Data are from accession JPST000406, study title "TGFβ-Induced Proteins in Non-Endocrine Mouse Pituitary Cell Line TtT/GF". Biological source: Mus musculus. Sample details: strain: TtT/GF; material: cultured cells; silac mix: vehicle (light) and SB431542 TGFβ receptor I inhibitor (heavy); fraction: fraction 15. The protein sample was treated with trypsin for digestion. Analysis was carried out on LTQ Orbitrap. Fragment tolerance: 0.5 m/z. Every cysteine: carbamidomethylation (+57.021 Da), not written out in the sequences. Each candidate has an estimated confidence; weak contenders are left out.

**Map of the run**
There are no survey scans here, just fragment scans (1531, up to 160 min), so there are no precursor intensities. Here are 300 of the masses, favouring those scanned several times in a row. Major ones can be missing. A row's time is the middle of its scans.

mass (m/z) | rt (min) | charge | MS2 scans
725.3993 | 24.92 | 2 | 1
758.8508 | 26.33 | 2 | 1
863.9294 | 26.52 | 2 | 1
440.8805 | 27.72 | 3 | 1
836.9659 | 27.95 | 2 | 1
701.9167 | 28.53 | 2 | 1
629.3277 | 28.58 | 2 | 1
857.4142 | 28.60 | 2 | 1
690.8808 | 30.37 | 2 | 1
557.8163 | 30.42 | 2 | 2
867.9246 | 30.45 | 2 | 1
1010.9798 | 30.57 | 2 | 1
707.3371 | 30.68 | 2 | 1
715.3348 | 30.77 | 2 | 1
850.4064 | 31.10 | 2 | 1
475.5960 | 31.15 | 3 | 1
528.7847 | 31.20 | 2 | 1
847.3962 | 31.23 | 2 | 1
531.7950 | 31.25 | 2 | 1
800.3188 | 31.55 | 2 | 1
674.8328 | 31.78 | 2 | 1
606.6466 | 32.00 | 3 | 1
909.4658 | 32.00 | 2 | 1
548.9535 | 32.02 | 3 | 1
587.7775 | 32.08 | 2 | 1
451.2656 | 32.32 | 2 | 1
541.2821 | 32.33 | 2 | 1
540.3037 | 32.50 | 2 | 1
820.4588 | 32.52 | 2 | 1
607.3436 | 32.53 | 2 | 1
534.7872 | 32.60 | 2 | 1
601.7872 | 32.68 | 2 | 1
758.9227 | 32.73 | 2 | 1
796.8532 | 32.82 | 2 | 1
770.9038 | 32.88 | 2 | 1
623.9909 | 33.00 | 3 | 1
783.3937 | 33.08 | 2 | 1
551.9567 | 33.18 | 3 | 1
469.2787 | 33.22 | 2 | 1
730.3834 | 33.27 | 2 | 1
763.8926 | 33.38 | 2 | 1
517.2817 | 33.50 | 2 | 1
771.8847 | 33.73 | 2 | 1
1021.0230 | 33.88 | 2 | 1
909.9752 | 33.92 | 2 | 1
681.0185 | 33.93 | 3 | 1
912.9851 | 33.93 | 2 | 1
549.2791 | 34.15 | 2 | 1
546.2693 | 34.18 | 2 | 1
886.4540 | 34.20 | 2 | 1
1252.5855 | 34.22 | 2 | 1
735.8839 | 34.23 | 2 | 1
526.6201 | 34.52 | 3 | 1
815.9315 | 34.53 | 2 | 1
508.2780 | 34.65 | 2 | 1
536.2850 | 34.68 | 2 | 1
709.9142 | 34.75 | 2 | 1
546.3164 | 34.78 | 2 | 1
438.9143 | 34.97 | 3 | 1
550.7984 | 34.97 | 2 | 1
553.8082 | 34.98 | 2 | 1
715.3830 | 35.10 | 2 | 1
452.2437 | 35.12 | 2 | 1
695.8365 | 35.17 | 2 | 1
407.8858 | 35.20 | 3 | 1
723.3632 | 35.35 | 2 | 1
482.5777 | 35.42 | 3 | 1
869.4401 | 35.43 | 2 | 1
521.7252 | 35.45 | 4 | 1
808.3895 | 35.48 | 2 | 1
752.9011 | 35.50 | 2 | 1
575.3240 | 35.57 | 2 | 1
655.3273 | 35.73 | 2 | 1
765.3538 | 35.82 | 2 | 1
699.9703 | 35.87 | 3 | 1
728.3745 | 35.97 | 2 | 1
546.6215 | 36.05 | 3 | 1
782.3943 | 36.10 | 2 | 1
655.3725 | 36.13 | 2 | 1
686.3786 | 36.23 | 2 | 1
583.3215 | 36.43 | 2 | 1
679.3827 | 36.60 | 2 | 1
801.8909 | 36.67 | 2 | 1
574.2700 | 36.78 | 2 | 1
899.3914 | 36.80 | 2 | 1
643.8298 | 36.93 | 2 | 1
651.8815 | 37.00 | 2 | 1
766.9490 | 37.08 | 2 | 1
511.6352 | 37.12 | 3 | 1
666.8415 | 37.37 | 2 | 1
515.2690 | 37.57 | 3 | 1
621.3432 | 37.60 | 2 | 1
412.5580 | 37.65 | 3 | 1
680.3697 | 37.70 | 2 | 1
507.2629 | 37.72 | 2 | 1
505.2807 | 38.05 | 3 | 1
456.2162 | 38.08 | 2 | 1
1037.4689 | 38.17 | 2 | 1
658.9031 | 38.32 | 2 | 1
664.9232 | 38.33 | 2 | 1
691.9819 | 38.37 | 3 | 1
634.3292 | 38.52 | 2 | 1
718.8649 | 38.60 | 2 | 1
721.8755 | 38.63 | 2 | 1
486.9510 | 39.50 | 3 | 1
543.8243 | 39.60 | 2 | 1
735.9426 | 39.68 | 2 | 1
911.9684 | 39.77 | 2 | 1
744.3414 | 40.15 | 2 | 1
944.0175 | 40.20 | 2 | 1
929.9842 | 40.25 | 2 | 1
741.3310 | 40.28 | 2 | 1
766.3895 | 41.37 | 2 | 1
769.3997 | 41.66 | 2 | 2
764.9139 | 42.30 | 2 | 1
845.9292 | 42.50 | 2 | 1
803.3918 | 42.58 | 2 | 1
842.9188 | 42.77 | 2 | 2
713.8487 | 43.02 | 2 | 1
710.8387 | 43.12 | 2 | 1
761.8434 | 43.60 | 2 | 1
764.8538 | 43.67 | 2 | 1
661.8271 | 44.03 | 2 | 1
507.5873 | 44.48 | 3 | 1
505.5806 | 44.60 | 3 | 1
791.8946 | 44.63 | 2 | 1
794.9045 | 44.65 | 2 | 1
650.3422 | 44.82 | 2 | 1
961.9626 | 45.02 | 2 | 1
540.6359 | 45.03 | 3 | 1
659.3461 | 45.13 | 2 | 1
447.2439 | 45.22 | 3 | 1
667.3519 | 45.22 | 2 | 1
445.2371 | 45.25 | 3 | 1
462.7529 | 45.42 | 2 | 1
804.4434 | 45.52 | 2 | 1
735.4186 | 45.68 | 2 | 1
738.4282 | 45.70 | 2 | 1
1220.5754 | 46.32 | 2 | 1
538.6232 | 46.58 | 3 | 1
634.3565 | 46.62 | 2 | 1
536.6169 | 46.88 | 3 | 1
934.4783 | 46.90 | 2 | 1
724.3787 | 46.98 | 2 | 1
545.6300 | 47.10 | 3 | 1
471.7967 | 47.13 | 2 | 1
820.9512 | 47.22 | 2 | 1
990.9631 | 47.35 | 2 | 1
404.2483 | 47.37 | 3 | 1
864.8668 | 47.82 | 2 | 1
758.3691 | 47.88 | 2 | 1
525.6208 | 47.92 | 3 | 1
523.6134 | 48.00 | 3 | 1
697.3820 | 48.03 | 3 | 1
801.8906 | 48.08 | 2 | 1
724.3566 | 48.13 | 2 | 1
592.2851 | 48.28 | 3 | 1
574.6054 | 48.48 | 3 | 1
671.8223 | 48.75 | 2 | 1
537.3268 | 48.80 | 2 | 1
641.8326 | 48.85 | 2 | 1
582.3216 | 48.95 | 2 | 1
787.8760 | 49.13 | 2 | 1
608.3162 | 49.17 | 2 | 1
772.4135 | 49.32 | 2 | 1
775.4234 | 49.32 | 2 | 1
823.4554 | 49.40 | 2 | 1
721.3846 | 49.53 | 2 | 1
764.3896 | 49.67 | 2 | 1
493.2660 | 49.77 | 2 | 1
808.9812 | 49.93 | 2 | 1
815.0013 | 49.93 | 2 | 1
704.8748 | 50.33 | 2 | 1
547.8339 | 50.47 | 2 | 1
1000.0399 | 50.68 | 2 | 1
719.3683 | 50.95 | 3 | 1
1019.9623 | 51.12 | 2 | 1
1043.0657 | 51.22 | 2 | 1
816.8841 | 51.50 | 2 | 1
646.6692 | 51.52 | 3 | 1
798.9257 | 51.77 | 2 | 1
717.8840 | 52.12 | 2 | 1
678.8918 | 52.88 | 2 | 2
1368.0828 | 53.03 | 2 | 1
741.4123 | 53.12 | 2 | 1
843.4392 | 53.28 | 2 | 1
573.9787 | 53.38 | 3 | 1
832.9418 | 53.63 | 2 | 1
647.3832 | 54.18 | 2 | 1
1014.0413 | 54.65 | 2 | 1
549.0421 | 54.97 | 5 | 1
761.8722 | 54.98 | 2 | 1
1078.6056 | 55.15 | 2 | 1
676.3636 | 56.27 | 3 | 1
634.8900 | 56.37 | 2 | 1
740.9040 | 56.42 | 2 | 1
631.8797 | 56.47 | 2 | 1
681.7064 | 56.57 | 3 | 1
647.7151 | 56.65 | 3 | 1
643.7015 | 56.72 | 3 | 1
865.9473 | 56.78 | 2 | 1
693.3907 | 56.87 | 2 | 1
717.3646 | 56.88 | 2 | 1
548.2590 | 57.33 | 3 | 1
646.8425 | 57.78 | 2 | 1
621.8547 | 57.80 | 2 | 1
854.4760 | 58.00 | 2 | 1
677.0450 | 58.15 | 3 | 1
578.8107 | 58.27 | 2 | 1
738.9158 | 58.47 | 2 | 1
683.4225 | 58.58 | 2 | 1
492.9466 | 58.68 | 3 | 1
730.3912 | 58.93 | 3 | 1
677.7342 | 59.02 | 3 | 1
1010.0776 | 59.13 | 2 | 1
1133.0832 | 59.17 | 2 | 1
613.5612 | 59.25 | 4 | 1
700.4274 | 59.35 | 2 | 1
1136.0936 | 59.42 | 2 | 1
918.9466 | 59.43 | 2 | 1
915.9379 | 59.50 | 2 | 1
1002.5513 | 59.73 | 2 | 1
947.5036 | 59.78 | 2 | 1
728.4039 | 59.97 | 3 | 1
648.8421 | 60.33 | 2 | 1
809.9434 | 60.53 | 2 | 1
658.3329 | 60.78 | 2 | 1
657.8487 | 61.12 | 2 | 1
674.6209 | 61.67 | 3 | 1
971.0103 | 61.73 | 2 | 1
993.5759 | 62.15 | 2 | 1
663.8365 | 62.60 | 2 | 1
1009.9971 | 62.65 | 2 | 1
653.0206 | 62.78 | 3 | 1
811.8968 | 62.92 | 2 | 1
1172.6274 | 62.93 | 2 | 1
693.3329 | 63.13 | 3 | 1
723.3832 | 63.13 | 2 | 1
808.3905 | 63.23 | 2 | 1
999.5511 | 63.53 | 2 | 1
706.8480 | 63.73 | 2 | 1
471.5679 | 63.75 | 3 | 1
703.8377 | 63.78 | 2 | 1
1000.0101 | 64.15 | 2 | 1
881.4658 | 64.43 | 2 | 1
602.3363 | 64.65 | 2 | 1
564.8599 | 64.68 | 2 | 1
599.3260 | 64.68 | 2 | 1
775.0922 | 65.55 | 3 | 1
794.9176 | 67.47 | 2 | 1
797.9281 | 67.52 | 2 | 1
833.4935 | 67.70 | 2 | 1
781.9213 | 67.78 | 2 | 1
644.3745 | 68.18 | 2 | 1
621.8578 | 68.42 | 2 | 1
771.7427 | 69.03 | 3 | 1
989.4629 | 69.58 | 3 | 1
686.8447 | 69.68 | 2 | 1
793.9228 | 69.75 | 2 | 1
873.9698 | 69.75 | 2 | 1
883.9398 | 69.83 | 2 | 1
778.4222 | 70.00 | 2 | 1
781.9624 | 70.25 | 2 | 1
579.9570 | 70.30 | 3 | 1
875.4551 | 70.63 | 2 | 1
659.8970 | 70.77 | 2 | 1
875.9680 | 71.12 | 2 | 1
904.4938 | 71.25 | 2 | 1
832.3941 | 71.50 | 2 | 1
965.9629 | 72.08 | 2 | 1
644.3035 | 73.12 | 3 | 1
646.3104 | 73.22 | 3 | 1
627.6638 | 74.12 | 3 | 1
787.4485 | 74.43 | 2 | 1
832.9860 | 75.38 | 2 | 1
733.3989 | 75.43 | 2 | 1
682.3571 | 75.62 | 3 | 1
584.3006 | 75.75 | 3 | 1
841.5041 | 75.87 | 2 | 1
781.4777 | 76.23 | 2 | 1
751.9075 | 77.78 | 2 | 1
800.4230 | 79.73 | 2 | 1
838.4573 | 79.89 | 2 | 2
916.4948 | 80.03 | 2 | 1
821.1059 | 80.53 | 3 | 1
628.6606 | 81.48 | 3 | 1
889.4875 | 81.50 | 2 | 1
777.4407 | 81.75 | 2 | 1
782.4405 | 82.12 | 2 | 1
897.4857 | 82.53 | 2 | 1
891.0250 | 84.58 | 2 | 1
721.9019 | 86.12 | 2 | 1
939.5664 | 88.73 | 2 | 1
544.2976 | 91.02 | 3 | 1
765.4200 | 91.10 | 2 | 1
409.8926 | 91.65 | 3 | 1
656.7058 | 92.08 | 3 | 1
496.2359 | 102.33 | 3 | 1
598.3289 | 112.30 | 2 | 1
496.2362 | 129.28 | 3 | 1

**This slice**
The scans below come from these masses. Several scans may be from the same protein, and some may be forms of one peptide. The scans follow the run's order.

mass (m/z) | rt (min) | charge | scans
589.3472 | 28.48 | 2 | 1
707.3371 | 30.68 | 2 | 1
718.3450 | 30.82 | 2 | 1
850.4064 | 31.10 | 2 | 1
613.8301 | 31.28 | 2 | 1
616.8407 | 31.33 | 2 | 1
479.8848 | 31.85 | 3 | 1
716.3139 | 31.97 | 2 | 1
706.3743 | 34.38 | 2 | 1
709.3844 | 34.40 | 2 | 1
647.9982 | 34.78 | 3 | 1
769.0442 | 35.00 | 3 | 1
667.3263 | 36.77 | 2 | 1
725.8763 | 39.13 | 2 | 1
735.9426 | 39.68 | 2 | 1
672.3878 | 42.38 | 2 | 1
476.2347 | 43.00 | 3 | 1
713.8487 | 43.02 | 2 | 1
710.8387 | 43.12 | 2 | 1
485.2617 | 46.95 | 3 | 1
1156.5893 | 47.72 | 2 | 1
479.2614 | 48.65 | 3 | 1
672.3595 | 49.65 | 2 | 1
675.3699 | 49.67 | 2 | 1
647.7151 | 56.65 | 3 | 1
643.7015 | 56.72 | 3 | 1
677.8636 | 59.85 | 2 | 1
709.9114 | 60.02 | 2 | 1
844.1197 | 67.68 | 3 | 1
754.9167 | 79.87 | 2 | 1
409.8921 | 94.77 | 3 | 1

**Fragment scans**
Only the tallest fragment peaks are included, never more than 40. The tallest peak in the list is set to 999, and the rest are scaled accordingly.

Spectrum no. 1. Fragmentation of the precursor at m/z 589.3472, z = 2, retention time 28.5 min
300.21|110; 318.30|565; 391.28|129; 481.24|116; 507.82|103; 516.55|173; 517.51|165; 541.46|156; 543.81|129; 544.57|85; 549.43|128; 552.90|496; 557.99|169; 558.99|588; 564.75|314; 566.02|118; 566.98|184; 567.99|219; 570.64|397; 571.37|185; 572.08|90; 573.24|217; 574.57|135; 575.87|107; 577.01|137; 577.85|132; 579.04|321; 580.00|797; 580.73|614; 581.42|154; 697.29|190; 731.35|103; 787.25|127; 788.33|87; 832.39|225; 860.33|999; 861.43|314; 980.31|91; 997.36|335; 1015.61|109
Peptide candidates:
1. R[Label:13C(6)]VEILNEHR[Label:13C(6)] | strong, 90%
Source protein: Structural maintenance of chromosomes protein 4 (Smc4, Q8CG47)
Annotation:
860.33 b7+
580.00 prec-H2O++
318.30 y2+
997.36 b8+
861.43 b7+ M+1
391.28 b3+
787.25 y6+
1015.61 y8+
731.35 b6+
980.31 b8-NH3+

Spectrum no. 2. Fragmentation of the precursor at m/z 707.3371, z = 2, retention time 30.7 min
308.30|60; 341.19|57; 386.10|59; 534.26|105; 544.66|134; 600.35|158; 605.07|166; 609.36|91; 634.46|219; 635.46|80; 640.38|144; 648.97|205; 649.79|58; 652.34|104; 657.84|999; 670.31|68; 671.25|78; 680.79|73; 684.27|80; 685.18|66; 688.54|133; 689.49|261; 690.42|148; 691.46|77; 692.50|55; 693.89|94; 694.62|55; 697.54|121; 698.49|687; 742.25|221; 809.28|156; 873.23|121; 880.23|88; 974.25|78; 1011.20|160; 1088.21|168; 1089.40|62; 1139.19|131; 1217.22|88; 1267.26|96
Peptide candidates:
1. VPENTMHAMQQK | very strong, 99%
Source protein: Alpha-actinin-1 (Actn1, Q7TPR4)
Annotation:
657.84 y11++
698.49 prec-H2O++
742.25 y6+
1088.21 y9+
605.07 y5+
1011.20 b9+
809.28 b7+
544.66 y9++
1139.19 b10+
873.23 y7+
534.26 y4+
1267.26 b11+
609.36 y10++
880.23 b8+
1217.22 y10+
974.25 y8+
1089.40 y9+ M+1
386.10 y3-NH3+

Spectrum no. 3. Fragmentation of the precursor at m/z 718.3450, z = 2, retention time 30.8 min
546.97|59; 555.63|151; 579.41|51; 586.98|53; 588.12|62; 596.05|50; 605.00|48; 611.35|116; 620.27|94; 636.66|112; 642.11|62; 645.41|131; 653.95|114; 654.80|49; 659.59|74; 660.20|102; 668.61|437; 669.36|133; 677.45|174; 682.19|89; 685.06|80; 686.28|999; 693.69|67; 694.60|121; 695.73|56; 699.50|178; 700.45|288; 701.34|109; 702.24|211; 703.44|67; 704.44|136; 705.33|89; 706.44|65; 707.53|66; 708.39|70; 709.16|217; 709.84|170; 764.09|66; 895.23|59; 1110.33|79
Peptide candidates:
1. VPENTM[Oxidation]HAMQQK[Label:13C(6)] | weak, 55%
2. VPENTMHAM[Oxidation]QQK[Label:13C(6)] | very weak, 35%
These differ only in where the modification sits.
Source protein: Alpha-actinin-1 (Actn1, Q7TPR4)
Annotation, assuming the first:
668.61 y11++
709.16 prec-H2O++
611.35 y5+
620.27 y10++

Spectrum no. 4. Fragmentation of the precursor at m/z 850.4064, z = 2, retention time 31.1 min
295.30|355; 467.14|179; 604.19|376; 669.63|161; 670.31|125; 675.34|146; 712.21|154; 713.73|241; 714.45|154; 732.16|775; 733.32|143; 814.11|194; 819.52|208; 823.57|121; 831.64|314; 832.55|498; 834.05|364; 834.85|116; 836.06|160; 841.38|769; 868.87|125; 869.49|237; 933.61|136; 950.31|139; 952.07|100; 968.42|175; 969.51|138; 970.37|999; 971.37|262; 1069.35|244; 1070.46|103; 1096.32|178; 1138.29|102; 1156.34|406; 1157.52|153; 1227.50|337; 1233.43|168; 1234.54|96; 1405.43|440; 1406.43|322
Peptide candidates:
1. SWAQASVTHGAHGDGGR[Label:13C(6)] | very strong, 99%
Source protein: Protein PRRC2A (Prrc2a, Q7TSC1)
Annotation:
970.37 y10+
732.16 y8+
841.38 prec-H2O++
1405.43 b14+
1156.34 y12+
604.19 y6+
295.30 y3+
1227.50 y13+
1406.43 b14+ M+1
971.37 y10+ M+1
1069.35 y11+
713.73 y15++
869.49 y9+
467.14 y5+
1096.32 b11+
968.42 b9+
1233.43 b12+
712.21 b7-H2O+
1157.52 y12+ M+1
675.34 y7+
733.32 y8+ M+1
950.31 b9-H2O+
969.51 b9+ M+1
1070.46 y11+ M+1
1234.54 b12+ M+1

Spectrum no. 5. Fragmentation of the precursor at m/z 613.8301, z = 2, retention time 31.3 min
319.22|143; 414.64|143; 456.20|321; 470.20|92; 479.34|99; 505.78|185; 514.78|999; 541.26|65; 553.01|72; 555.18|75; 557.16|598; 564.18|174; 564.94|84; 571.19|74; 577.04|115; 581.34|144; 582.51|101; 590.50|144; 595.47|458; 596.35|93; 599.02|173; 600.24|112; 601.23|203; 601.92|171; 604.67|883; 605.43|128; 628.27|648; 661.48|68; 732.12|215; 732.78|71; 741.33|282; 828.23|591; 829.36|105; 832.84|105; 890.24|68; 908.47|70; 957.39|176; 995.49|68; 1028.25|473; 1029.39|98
Peptide candidates:
1. VVAESLATHSGR | very strong, 99%
Source protein: Protein ELYS (Ahctf1, Q8CJF7)
Annotation:
514.78 y10++
604.67 prec-H2O++
628.27 y6+
557.16 y5+
828.23 y8+
1028.25 y10+
456.20 y4+
741.33 y7+
957.39 y9+
564.18 y11++
581.34 b6-H2O+
319.22 y3+
414.64 y8++
829.36 y8+ M+1
479.34 y9++
1029.39 y10+ M+1
470.20 y9-H2O++
555.18 y11-H2O++
571.19 a6+
908.47 b9+
995.49 b10+

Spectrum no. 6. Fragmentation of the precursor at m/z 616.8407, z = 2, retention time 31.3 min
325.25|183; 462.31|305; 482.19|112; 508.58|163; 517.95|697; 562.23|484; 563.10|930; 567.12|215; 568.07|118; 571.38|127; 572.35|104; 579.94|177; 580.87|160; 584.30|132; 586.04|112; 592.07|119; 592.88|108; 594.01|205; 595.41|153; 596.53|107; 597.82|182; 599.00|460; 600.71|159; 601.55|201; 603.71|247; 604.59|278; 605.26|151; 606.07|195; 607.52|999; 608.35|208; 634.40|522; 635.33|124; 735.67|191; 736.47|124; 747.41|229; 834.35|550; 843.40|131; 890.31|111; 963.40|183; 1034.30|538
Relative to scan 5, this peptide measures about 6.02 Da heavier. Moved by the same mass: scan 5's y3+ to 325.25, y4+ to 462.31, y5+ to 563.10, y6+ to 634.40, y7+ to 747.41.
Peptide candidates:
1. VVAESLATHSGR[Label:13C(6)] | very strong, 99%
Source protein: Protein ELYS (Ahctf1, Q8CJF7)
Annotation:
607.52 prec-H2O++
563.10 y5+
517.95 y10++
834.35 y8+
1034.30 y10+
634.40 y6+
462.31 y4+
747.41 y7+
963.40 y9+
325.25 y3+
635.33 y6+ M+1
482.19 y9++
890.31 b9-H2O+

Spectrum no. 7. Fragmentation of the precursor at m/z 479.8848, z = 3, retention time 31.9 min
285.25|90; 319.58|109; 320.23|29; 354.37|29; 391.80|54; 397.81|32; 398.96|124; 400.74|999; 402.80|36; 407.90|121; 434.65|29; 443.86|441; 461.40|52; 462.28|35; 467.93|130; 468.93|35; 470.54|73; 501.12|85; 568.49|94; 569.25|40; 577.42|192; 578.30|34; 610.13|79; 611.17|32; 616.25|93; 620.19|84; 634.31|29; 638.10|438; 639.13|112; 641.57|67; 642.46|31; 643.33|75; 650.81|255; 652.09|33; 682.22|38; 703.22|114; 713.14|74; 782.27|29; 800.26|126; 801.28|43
Peptide candidates:
1. HFSEHPSMSNMK[Label:13C(6)] | very strong, 99%
Source protein: 17S U2 SnRNP complex component HTATSF1 (Htatsf1, Q8BGC0)
Annotation:
400.74 y7++
638.10 b5+
650.81 y11++
577.42 y10++
800.26 y7+
703.22 y6+
639.13 b5+ M+1
319.58 b5++
616.25 y5+
501.12 b4+
620.19 b5-H2O+
643.33 b11++
801.28 y7+ M+1
782.27 y7-H2O+

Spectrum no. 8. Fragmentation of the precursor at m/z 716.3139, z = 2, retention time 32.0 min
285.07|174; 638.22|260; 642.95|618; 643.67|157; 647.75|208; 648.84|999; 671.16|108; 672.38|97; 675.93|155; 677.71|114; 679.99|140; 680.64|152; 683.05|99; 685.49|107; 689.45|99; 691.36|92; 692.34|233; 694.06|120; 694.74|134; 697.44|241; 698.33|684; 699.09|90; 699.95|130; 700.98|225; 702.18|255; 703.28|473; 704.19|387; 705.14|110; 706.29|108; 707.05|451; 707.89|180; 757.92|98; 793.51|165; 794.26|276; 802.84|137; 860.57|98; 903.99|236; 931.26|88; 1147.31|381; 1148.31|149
Relative to scan 7, this peptide measures about 6.02 Da lighter. Recurring here: scan 7's b5+. Shifted by that mass, divided by the ion's charge: that scan's y7+ to 794.26, y11++ to 647.75.
Peptide candidates:
1. HFSEHPSMSNMK | very strong, 99%
Source protein: 17S U2 SnRNP complex component HTATSF1 (Htatsf1, Q8BGC0)
Annotation:
707.05 prec-H2O++
1147.31 y10+
794.26 y7+
638.22 b5+
647.75 y11++
285.07 b2+
1148.31 y10+ M+1
931.26 y8+

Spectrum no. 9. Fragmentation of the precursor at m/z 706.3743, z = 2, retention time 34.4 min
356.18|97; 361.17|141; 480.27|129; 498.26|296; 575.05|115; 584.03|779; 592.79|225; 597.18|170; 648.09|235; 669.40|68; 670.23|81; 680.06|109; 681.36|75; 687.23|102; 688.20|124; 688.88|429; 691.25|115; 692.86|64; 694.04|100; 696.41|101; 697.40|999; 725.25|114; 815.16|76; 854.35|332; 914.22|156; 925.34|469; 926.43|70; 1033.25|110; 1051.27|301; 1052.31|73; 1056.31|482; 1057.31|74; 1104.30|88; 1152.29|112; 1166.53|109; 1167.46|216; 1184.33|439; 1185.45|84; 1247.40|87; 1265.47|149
Peptide candidates:
1. VQQMAEQVHTLK | very strong, 99%
Source protein: Golgin subfamily A member 2 (Golga2, Q921M4)
Annotation:
697.40 prec-H2O++
1056.31 y9+
925.34 y8+
1184.33 y10+
854.35 y7+
1051.27 b9+
498.26 y4+
592.79 y10++
1167.46 y10-NH3+
597.18 y5+
914.22 b8+
1265.47 b11+
361.17 y3+
725.25 y6+
1152.29 b10+
1033.25 b9-H2O+
687.23 b6+
356.18 b3+
1247.40 b11-H2O+
1185.45 y10+ M+1
670.23 b6-NH3+
815.16 b7+
1057.31 y9+ M+1
1052.31 b9+ M+1
926.43 y8+ M+1

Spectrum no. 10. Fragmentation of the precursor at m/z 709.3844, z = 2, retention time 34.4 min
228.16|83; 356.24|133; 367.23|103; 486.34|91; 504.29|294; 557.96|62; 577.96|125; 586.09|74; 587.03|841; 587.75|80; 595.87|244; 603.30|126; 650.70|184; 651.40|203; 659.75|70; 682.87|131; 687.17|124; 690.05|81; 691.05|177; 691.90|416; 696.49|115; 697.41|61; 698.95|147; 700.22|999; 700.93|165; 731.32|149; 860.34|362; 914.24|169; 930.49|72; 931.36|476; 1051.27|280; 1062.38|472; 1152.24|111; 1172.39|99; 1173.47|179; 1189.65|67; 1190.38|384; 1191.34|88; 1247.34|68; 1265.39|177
Relative to scan 9, this peptide measures about 6.02 Da heavier. The peaks in common include that scan's b3+, b6+, b8+, b9+, b10+ and b11+. Moved by the same mass: scan 9's y3+ to 367.23, y4+ to 504.29, y5+ to 603.30, y6+ to 731.32, y7+ to 860.34.
Peptide candidates:
1. VQQMAEQVHTLK[Label:13C(6)] | very strong, 99%
Source protein: Golgin subfamily A member 2 (Golga2, Q921M4)
Annotation:
700.22 prec-H2O++
931.36 y8+
1062.38 y9+
1190.38 y10+
860.34 y7+
504.29 y4+
1051.27 b9+
595.87 y10++
650.70 y11-H2O++
1173.47 y10-NH3+
1265.39 b11+
914.24 b8+
731.32 y6+
356.24 b3+
603.30 y5+
687.17 b6+
1152.24 b10+
367.23 y3+
1172.39 y10-H2O+
1191.34 y10+ M+1
228.16 b2+
586.09 y5-NH3+
659.75 y11++
1247.34 b11-H2O+
557.96 b5+

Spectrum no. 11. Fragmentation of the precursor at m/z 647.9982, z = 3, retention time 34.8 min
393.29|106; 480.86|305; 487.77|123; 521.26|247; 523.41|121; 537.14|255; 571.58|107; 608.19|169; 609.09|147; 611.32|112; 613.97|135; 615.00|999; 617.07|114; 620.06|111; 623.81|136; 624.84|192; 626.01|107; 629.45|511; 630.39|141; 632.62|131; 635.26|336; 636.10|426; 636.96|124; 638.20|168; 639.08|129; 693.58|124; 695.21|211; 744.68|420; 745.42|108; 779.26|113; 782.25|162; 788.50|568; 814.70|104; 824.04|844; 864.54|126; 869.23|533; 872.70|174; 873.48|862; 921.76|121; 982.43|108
Peptide candidates:
1. VPVASPSAHNISSSSGAPDR[Label:13C(6)] | very strong, 99%
Source protein: Serine/threonine-protein kinase MARK2 (Mark2, Q05512)
Annotation:
615.00 y19+++
873.48 y18++
824.04 b18++ or y17++
788.50 y16++
869.23 y9+
744.68 y15++
480.86 b10++
537.14 b11++
521.26 y5+
695.21 y7+
608.19 y6+
638.20 b7+
782.25 y8+
921.76 y19++
617.07 y12++
982.43 y10+

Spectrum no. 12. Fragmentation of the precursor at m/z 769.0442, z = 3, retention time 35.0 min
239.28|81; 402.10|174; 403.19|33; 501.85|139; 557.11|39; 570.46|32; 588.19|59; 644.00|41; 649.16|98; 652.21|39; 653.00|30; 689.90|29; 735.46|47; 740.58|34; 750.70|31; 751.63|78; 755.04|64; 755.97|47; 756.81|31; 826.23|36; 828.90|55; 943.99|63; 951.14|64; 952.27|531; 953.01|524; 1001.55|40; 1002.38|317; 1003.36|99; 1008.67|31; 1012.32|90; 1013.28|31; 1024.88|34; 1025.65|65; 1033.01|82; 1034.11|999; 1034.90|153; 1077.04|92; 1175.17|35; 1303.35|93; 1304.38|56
Peptide candidates:
1. THYPAQQGEYQPQQPVYHK[Label:13C(6)] | very strong, 99%
Source protein: BAG family molecular chaperone regulator 3 (Bag3, Q9JLV1)
Annotation:
1034.11 y17++
952.27 y16++
1002.38 y8+
402.10 b3+
501.85 y8++
1003.36 y8+ M+1
649.16 y5+
1303.35 b11+
1077.04 b18++
1012.32 b9+
239.28 b2+
588.19 b10++
1304.38 b11+ M+1
828.90 b14++
735.46 y18+++
652.21 b11++
826.23 b7+
740.58 y12++
1024.88 y17-H2O++
403.19 b3+ M+1
1013.28 b9+ M+1
1008.67 b17++

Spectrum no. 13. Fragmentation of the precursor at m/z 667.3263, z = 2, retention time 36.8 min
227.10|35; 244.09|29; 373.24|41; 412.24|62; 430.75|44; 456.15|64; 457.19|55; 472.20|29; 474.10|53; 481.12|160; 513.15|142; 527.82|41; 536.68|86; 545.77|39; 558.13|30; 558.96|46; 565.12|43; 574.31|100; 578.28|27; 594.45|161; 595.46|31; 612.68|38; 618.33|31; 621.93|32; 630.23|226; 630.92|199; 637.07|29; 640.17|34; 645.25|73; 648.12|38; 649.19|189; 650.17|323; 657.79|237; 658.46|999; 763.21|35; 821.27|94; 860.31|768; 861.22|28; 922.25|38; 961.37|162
Peptide candidates:
1. WGETPLHTACR[Label:13C(6)] | very strong, 99%
Source protein: Rabankyrin-5 (Ankfy1, Q810B6)
Annotation:
658.46 prec-H2O++
860.31 y7+
650.17 y5+
961.37 y8+
481.12 y8++
513.15 y4+
574.31 y10++
821.27 b7+
536.68 y9-H2O++
456.15 b4-H2O+
412.24 y3+
474.10 b4+
430.75 y7++
545.77 y9++
922.25 b8+
763.21 y6+
244.09 b2+
861.22 y7+ M+1

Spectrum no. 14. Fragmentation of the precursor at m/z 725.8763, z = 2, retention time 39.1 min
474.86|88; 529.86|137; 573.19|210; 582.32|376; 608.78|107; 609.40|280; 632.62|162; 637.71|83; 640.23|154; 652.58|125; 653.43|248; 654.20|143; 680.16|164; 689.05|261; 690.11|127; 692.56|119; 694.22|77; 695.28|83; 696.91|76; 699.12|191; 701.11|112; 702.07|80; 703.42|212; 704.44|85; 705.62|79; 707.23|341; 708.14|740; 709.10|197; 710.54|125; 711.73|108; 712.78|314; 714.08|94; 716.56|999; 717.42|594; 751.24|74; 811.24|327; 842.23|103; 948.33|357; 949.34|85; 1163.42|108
Peptide candidates:
1. WTSQHSDTLTLR[Label:13C(6)] | moderate, 65%
2. anything else | very weak, 35%
Source protein: La-related protein 1 (Larp1, Q6ZQ58), if the peptide is right
Annotation:
716.56 prec-H2O++
582.32 y10++
948.33 y8+
811.24 y7+
609.40 y5+
640.23 b5+
1163.42 y10+
842.23 b7+
474.86 y8++
949.34 y8+ M+1

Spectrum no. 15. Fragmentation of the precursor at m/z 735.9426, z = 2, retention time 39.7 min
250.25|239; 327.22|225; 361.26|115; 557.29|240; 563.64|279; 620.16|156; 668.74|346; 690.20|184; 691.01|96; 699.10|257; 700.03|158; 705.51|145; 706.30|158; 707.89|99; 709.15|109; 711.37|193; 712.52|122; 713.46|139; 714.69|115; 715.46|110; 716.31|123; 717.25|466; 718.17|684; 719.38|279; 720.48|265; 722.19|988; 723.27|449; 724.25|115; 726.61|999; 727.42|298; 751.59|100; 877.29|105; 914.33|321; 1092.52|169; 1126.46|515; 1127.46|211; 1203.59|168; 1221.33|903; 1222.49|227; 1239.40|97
Peptide candidates:
1. K[Label:13C(6)]PLPDHVSIVEPK[Label:13C(6)] | very strong, 99%
Source protein: Small ribosomal subunit protein uS3 (Rps3, P62908)
Annotation:
726.61 prec-H2O++
1221.33 b11+
1126.46 y10+
668.74 y12++
914.33 y8+
563.64 y10++
557.29 b5+
250.25 y2+
1222.49 b11+ M+1
327.22 b3-H2O+
1127.46 y10+ M+1
1092.52 b10+
1203.59 b11-H2O+
620.16 y11++
1239.40 y11+

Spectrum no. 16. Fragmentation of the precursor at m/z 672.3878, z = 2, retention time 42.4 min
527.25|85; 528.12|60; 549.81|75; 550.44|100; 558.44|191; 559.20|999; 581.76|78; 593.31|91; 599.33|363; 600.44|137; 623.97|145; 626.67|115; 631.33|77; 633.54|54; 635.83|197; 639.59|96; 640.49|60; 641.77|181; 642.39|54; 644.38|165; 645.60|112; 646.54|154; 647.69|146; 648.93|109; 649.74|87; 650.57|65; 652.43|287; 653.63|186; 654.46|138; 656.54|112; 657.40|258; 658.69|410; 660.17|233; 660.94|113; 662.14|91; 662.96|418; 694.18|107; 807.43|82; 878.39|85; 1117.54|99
Peptide candidates:
1. LLPAAALTSEHSK[Label:13C(6)] | moderate, 70%
2. anything else | very weak, 30%
Source protein: E3 ubiquitin-protein ligase RBBP6 (Rbbp6, P97868), if the peptide is right
Annotation:
559.20 y11++
662.96 prec-H2O++
694.18 y6+
1117.54 y11+
593.31 y5+
878.39 y8+
807.43 y7+

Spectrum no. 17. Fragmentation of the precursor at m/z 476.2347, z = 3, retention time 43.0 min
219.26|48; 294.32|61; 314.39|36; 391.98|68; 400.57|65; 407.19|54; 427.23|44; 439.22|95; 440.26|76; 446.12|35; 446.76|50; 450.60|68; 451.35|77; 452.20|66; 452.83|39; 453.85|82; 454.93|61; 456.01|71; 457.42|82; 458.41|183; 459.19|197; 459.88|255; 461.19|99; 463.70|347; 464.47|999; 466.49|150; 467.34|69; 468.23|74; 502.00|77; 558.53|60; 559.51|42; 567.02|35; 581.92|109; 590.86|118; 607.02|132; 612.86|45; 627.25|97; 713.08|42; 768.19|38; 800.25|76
Peptide candidates:
1. DMNHTNSYGIIR[Label:13C(6)] | very strong, 99%
Source protein: Pre-mRNA-processing-splicing factor 8 (Prpf8, Q99PV0)
Annotation:
464.47 y4+
590.86 y10++
627.25 y5+
800.25 b7+
294.32 y2+
407.19 y3+

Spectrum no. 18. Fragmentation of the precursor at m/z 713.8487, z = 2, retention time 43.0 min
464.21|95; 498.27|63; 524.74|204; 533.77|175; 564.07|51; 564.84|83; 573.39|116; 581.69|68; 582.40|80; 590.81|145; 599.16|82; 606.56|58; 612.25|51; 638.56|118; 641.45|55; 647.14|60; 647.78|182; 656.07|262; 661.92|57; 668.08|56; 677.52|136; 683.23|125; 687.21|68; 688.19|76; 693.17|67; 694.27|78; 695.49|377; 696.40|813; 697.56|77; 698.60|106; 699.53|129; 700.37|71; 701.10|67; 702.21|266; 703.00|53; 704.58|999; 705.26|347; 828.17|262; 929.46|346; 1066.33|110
Peptide candidates:
1. DMNHTNSYGIIR[Label:13C(6)] | very strong, 99%
Source protein: Pre-mRNA-processing-splicing factor 8 (Prpf8, Q99PV0)
Annotation:
704.58 prec-H2O++
929.46 y8+
524.74 y9-H2O++
533.77 y9++
590.81 y10++
1066.33 y9+
464.21 y4+
599.16 b5+
581.69 y10-H2O++

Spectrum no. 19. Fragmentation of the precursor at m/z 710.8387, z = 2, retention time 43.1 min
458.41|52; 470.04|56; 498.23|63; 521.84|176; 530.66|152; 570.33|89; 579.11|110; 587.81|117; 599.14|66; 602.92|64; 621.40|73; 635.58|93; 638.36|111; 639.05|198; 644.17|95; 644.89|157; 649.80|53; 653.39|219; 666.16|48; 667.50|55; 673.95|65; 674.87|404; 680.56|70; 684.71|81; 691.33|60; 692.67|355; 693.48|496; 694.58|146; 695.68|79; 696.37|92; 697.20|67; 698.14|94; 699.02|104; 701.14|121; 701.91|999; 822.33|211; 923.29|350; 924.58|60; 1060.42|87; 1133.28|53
Compared with scan 17, this peptide measures about 6.02 Da lighter. Shifted by that mass, divided by the ion's charge: scan 17's y4+ to 458.41, y5+ to 621.40, y10++ to 587.81.
Peptide candidates:
1. DMNHTNSYGIIR | very strong, 99%
Source protein: Pre-mRNA-processing-splicing factor 8 (Prpf8, Q99PV0)
Annotation:
701.91 prec-H2O++
923.29 y8+
653.39 y11++
822.33 y7+
521.84 y9-H2O++
530.66 y9++
587.81 y10++
1060.42 y9+
621.40 y5+
599.14 b5+
498.23 b4+
691.33 y6-NH3+
470.04 a4+
1133.28 b10+
458.41 y4+

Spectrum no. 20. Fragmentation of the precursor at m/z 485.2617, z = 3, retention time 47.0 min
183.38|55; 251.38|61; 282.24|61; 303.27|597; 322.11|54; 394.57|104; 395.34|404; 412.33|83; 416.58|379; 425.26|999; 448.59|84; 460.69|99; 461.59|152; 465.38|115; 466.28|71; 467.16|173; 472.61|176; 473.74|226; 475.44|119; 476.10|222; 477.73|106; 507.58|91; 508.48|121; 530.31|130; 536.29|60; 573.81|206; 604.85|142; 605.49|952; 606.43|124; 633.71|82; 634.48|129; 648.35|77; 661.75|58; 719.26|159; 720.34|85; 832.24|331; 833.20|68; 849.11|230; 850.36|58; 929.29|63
Peptide candidates:
1. WGPNHAADPIITR[Label:13C(6)] | very strong, 99%
Source protein: ADP-ribose pyrophosphatase, mitochondrial (Nudt9, Q8BVU5)
Annotation:
425.26 b8++
605.49 y5+
303.27 y5++
395.34 y3+
473.74 b9++
530.31 b10++
634.48 y12++
606.43 y5+ M+1
508.48 y4+
282.24 y2+

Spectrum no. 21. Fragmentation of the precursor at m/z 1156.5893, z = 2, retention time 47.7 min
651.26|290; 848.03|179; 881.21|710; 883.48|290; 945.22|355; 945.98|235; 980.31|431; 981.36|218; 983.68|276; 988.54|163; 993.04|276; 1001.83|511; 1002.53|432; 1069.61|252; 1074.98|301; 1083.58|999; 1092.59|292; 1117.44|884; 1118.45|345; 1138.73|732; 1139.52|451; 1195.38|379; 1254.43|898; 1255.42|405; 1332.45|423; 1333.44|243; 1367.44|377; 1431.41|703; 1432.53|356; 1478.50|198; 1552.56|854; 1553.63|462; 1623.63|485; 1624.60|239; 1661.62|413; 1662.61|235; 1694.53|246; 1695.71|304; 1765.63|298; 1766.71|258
Peptide candidates:
1. SSTATVAAAGQIHHVTENGGLYK | very strong, 99%
Source protein: Serine palmitoyltransferase 2 (Sptlc2, P97363)
Annotation:
1254.43 y11+
1117.44 y10+
1552.56 y14+
881.21 y8+
1431.41 b15+
1001.83 b21++
1623.63 y15+
1553.63 y14+ M+1
980.31 y9+
1332.45 b14+
1661.62 b17+
1255.42 y11+ M+1
1195.38 b13+
1367.44 y12+
1432.53 b15+ M+1
945.22 b11+
1118.45 y10+ M+1
1695.71 y16+ M+1
1765.63 y17+
651.26 y6+
883.48 y17++
983.68 y19++
1766.71 y17+ M+1
1069.61 y21++
1694.53 y16+
1333.44 b14+ M+1
1624.60 y15+ M+1
1662.61 b17+ M+1
981.36 y9+ M+1
1478.50 y13-NH3+
848.03 y16++

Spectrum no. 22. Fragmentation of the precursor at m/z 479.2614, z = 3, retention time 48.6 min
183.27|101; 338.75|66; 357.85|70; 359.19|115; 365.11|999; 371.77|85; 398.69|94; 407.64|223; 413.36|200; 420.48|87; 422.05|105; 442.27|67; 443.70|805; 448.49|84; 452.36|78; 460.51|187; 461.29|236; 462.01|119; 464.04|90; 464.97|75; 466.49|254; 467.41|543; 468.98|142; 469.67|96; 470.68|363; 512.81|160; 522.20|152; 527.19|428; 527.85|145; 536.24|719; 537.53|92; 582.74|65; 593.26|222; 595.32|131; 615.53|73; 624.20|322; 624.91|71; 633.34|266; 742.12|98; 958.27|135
Peptide candidates:
1. GITHIGYTDLPSR[Label:13C(6)] | very strong, 99%
Source protein: NAD(P) transhydrogenase, mitochondrial (Nnt, Q61941)
Annotation:
365.11 y3+
536.24 b10++
527.19 b10-H2O++
470.68 b9-H2O++
624.20 y11-H2O++
633.34 y11++
593.26 y5+
413.36 b8-H2O++
460.51 y12+++
522.20 b5+
958.27 b9+
422.05 b8++
183.27 y3++
371.77 b7++
338.75 y6-H2O++
582.74 y10++

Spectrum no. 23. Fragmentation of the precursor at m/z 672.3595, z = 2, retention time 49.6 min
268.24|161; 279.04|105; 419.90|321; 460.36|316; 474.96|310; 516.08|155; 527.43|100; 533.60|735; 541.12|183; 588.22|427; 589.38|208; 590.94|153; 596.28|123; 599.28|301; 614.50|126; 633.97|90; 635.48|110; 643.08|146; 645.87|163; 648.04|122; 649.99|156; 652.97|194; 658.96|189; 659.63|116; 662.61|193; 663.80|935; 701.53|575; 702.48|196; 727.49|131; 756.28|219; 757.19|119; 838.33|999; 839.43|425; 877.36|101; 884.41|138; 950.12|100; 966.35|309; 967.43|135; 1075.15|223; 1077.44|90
Peptide candidates:
1. YDVQHLQTALR | very strong, 99%
Source protein: Golgi SNAP receptor complex member 2 (Gosr2, O35166)
Annotation:
838.33 y7+
533.60 y9++
701.53 y6+
588.22 y5+
839.43 y7+ M+1
419.90 y7++
460.36 y4+
966.35 y8+
756.28 b6+
589.38 y5+ M+1
702.48 y6+ M+1
590.94 y10++
643.08 b5+
884.41 b7+
757.19 b6+ M+1
279.04 b2+

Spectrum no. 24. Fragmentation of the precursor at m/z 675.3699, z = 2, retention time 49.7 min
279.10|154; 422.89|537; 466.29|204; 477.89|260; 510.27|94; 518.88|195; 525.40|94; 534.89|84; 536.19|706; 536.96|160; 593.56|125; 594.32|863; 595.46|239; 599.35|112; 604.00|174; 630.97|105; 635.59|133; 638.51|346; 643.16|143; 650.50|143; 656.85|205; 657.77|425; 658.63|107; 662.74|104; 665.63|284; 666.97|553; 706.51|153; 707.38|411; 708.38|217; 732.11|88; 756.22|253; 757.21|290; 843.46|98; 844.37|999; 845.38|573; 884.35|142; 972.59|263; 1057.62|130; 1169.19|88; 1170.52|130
Compared with scan 23, this peptide measures about 6.02 Da heavier. The peaks in common include that scan's b2+, b5+, b6+ and b7+. Moved by the same mass, divided by the ion's charge: that scan's y4+ to 466.29, y5+ to 594.32, y6+ to 707.38, y7+ to 844.37, y7++ to 422.89.
Peptide candidates:
1. YDVQHLQTALR[Label:13C(6)] | very strong, 99%
Source protein: Golgi SNAP receptor complex member 2 (Gosr2, O35166)
Annotation:
844.37 y7+
594.32 y5+
536.19 y9++
845.38 y7+ M+1
422.89 y7++
707.38 y6+
972.59 y8+
756.22 b6+
595.46 y5+ M+1
708.38 y6+ M+1
466.29 y4+
279.10 b2+
643.16 b5+
884.35 b7+

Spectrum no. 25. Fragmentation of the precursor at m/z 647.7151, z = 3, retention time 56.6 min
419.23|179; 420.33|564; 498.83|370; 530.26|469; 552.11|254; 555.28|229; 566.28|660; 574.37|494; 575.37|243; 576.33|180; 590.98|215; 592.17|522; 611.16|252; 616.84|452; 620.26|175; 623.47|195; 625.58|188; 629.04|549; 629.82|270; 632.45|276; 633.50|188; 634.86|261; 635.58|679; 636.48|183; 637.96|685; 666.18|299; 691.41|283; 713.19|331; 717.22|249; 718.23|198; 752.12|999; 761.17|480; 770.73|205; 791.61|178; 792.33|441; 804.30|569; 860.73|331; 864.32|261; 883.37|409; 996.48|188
Peptide candidates:
1. EIGTHK[Label:13C(6)]PLPGITVGDIGPK[Label:13C(6)] | strong, 90%
Source protein: Peroxisomal acyl-coenzyme A oxidase 1 (Acox1, Q9R0H0)
Annotation:
635.58 y13++
420.33 y4+
592.17 y6+
530.26 y11++
792.33 y8+
691.41 y7+
770.73 y15++

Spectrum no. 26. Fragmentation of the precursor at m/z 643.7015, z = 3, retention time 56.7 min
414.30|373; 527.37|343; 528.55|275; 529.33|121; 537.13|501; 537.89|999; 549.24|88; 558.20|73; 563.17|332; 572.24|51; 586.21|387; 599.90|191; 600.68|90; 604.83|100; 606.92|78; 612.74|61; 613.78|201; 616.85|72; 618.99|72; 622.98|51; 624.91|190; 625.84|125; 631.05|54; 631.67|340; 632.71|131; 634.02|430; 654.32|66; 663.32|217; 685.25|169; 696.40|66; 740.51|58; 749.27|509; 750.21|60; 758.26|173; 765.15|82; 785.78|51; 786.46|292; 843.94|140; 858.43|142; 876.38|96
Peptide candidates:
1. EIGTHKPLPGITVGDIGPK | very strong, 99%
Source protein: Peroxisomal acyl-coenzyme A oxidase 1 (Acox1, Q9R0H0)
Annotation:
749.27 b15-H2O++
586.21 y6+
414.30 y4+
527.37 y11++
563.17 y17+++ or b11-H2O++
786.46 y8+
663.32 b13-H2O++
613.78 b12-H2O++
758.26 b15++
685.25 y7+
858.43 b8-H2O+
843.94 y17++ or b17++
876.38 b8+
765.15 y15++
696.40 y14++
572.24 b11++
622.98 b12++

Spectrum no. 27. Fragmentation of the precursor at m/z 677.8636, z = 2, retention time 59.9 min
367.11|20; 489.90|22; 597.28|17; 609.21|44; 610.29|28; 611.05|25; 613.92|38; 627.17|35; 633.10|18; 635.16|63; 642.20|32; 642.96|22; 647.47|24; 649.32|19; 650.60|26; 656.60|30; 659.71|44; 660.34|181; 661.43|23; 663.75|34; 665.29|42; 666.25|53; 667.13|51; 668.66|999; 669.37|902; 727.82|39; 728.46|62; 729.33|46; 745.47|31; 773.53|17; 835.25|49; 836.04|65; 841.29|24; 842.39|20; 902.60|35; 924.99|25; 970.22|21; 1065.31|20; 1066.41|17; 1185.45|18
Peptide candidates:
1. ECSHITFLTIK[Label:13C(6)] | weak, 45%
2. anything else | weak, 55%
Source protein: Lysosomal protective protein (Ctsa, P16675), if the peptide is right
Annotation:
668.66 prec-H2O++
627.17 b5+
489.90 y8++
367.11 y3+

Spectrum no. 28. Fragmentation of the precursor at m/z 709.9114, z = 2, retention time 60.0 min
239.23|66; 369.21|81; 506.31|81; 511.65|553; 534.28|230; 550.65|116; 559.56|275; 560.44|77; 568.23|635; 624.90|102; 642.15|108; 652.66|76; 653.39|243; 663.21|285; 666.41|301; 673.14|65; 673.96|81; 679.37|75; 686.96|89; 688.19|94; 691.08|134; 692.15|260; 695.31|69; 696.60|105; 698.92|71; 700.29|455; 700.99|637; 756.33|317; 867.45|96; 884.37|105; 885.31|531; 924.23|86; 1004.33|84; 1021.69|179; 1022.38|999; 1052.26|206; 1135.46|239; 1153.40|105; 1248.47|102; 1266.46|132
Peptide candidates:
1. IGILHENFQTLK[Label:13C(6)] | very strong, 99%
Source protein: Cytoplasmic dynein 1 light intermediate chain 1 (Dync1li1, Q8R1Q8)
Annotation:
1022.38 y8+
700.99 prec-H2O++
568.23 y9++
511.65 y8++
885.31 y7+
756.33 y6+
663.21 b6+
653.39 y11++
1135.46 y9+ or b10-H2O+
534.28 b5+
1052.26 b9+
1266.46 b11+
642.15 y5+
1153.40 b10+
624.90 y10++ or b11-H2O++
1248.47 y10+ or b11-H2O+
867.45 y7-H2O+
924.23 b8+
1004.33 y8-H2O+
369.21 a4+
506.31 a5+

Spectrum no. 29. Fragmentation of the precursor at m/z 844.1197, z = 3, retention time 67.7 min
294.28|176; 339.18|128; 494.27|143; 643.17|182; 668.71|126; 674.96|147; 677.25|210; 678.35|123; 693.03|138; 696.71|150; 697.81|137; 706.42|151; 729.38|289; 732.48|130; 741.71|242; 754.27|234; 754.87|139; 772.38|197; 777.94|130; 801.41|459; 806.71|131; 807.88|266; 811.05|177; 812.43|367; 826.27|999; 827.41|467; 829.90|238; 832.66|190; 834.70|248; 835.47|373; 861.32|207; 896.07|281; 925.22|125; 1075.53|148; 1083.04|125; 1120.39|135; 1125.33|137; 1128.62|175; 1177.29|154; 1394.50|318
Peptide candidates:
1. AHLQGPTGTSVAGPQTSEAFVITVR[Label:13C(6)] | strong, 85%
2. anything else | very weak, 15%
Source protein: Chondroitin sulfate proteoglycan 4 (Cspg4, Q8VHY0)
Annotation:
896.07 b19++
834.70 y16++
741.71 y14++
677.25 y12++
811.05 y7+
1128.62 y10+
1177.29 b13+
696.71 y13-H2O++
1075.53 b22++
494.27 y4+
1120.39 b12+

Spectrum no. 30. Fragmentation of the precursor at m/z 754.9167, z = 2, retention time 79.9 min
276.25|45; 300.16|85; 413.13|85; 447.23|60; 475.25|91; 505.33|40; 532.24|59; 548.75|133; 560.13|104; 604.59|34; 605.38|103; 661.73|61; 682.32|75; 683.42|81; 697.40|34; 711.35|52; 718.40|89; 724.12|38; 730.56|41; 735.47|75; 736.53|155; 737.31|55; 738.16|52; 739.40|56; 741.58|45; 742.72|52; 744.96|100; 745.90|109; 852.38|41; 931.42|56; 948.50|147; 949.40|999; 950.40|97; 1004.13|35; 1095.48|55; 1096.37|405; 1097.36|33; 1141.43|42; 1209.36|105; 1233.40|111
Peptide candidates:
1. DAILFPSFIHSQK[Label:13C(6)] | moderate, 65%
2. DALLFPSFIHSQK[Label:13C(6)] | very weak, 35%
These differ only by I and L, which have the same mass.
Source protein: Catalase (Cat, P24270)
Annotation, assuming the first:
949.40 y8+
1096.37 y9+
548.75 y9++
745.90 prec-H2O++
1209.36 y10+
560.13 b5+
605.38 y10++
950.40 y8+ M+1
475.25 y8++
413.13 b4+
300.16 b3+
661.73 y11++
532.24 a5+
931.42 y8-H2O+
1141.43 b10+
852.38 y7+
505.33 y4+
697.40 y12++
1097.36 y9+ M+1

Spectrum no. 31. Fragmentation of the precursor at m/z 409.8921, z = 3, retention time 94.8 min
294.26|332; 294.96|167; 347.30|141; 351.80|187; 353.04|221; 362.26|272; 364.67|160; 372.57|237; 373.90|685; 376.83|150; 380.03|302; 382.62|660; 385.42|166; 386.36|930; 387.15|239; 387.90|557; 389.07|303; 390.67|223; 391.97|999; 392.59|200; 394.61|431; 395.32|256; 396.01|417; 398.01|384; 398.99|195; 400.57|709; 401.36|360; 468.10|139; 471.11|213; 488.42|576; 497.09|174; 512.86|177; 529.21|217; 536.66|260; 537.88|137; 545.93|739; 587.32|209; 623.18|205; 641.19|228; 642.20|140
Peptide candidates:
1. HPGSFDVVHVK[Label:13C(6)] | very strong, 99%
Source protein: Small ribosomal subunit protein eS4 (Rps4x, P62702)
Annotation:
545.93 y10++
294.26 y5++
641.19 b6+
587.32 y5+
351.80 y6++

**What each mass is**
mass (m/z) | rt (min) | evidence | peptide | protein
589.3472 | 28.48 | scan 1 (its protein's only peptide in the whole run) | R[Label:13C(6)]VEILNEHR[Label:13C(6)] | Smc4 (rests on one peptide)
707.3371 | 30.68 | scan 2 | VPENTMHAMQQK | Actn1
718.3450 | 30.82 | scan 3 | VPENTM[Oxidation]HAMQQK[Label:13C(6)] (site uncertain) | Actn1
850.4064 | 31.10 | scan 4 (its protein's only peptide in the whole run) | SWAQASVTHGAHGDGGR[Label:13C(6)] | Prrc2a (rests on one peptide)
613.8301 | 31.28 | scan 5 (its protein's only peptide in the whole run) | VVAESLATHSGR | Ahctf1 (rests on one peptide)
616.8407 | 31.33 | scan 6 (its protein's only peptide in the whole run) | VVAESLATHSGR[Label:13C(6)] | Ahctf1 (rests on one peptide)
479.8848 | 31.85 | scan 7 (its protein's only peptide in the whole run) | HFSEHPSMSNMK[Label:13C(6)] | Htatsf1 (rests on one peptide)
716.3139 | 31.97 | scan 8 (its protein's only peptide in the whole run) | HFSEHPSMSNMK | Htatsf1 (rests on one peptide)
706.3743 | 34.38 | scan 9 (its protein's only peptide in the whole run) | VQQMAEQVHTLK | Golga2 (rests on one peptide)
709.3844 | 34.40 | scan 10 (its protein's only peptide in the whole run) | VQQMAEQVHTLK[Label:13C(6)] | Golga2 (rests on one peptide)
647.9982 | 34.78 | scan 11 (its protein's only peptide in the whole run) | VPVASPSAHNISSSSGAPDR[Label:13C(6)] | Mark2 (rests on one peptide)
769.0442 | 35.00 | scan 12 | THYPAQQGEYQPQQPVYHK[Label:13C(6)] | Bag3
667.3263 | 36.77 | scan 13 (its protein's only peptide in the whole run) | WGETPLHTACR[Label:13C(6)] | Ankfy1 (rests on one peptide)
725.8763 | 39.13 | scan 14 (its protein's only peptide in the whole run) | WTSQHSDTLTLR[Label:13C(6)] (uncertain) | Larp1, if the peptide is right (rests on one peptide)
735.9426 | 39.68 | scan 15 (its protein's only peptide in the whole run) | K[Label:13C(6)]PLPDHVSIVEPK[Label:13C(6)] | Rps3 (rests on one peptide)
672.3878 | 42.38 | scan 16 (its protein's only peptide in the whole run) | LLPAAALTSEHSK[Label:13C(6)] (uncertain) | Rbbp6, if the peptide is right (rests on one peptide)
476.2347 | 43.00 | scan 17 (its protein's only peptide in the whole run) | DMNHTNSYGIIR[Label:13C(6)] | Prpf8 (rests on one peptide)
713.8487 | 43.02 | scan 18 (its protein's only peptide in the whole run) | DMNHTNSYGIIR[Label:13C(6)] | Prpf8 (rests on one peptide)
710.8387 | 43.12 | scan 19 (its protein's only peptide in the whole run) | DMNHTNSYGIIR | Prpf8 (rests on one peptide)
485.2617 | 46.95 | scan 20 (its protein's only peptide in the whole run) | WGPNHAADPIITR[Label:13C(6)] | Nudt9 (rests on one peptide)
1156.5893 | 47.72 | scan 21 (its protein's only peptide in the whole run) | SSTATVAAAGQIHHVTENGGLYK | Sptlc2 (rests on one peptide)
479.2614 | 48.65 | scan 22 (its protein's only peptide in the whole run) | GITHIGYTDLPSR[Label:13C(6)] | Nnt (rests on one peptide)
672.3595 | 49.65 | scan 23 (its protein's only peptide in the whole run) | YDVQHLQTALR | Gosr2 (rests on one peptide)
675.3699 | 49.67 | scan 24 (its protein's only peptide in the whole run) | YDVQHLQTALR[Label:13C(6)] | Gosr2 (rests on one peptide)
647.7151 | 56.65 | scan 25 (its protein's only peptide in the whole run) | EIGTHK[Label:13C(6)]PLPGITVGDIGPK[Label:13C(6)] | Acox1 (rests on one peptide)
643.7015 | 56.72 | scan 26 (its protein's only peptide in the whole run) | EIGTHKPLPGITVGDIGPK | Acox1 (rests on one peptide)
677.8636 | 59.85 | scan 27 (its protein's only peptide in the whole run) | ECSHITFLTIK[Label:13C(6)] (only a guess) | Ctsa, if the peptide is right (rests on one peptide)
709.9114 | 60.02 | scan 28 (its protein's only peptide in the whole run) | IGILHENFQTLK[Label:13C(6)] | Dync1li1 (rests on one peptide)
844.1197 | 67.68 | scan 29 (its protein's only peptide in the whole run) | AHLQGPTGTSVAGPQTSEAFVITVR[Label:13C(6)] | Cspg4 (rests on one peptide)
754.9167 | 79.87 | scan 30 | DAILFPSFIHSQK[Label:13C(6)] (I or L uncertain) | Cat
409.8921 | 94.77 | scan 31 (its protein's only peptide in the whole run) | HPGSFDVVHVK[Label:13C(6)] | Rps4x (rests on one peptide)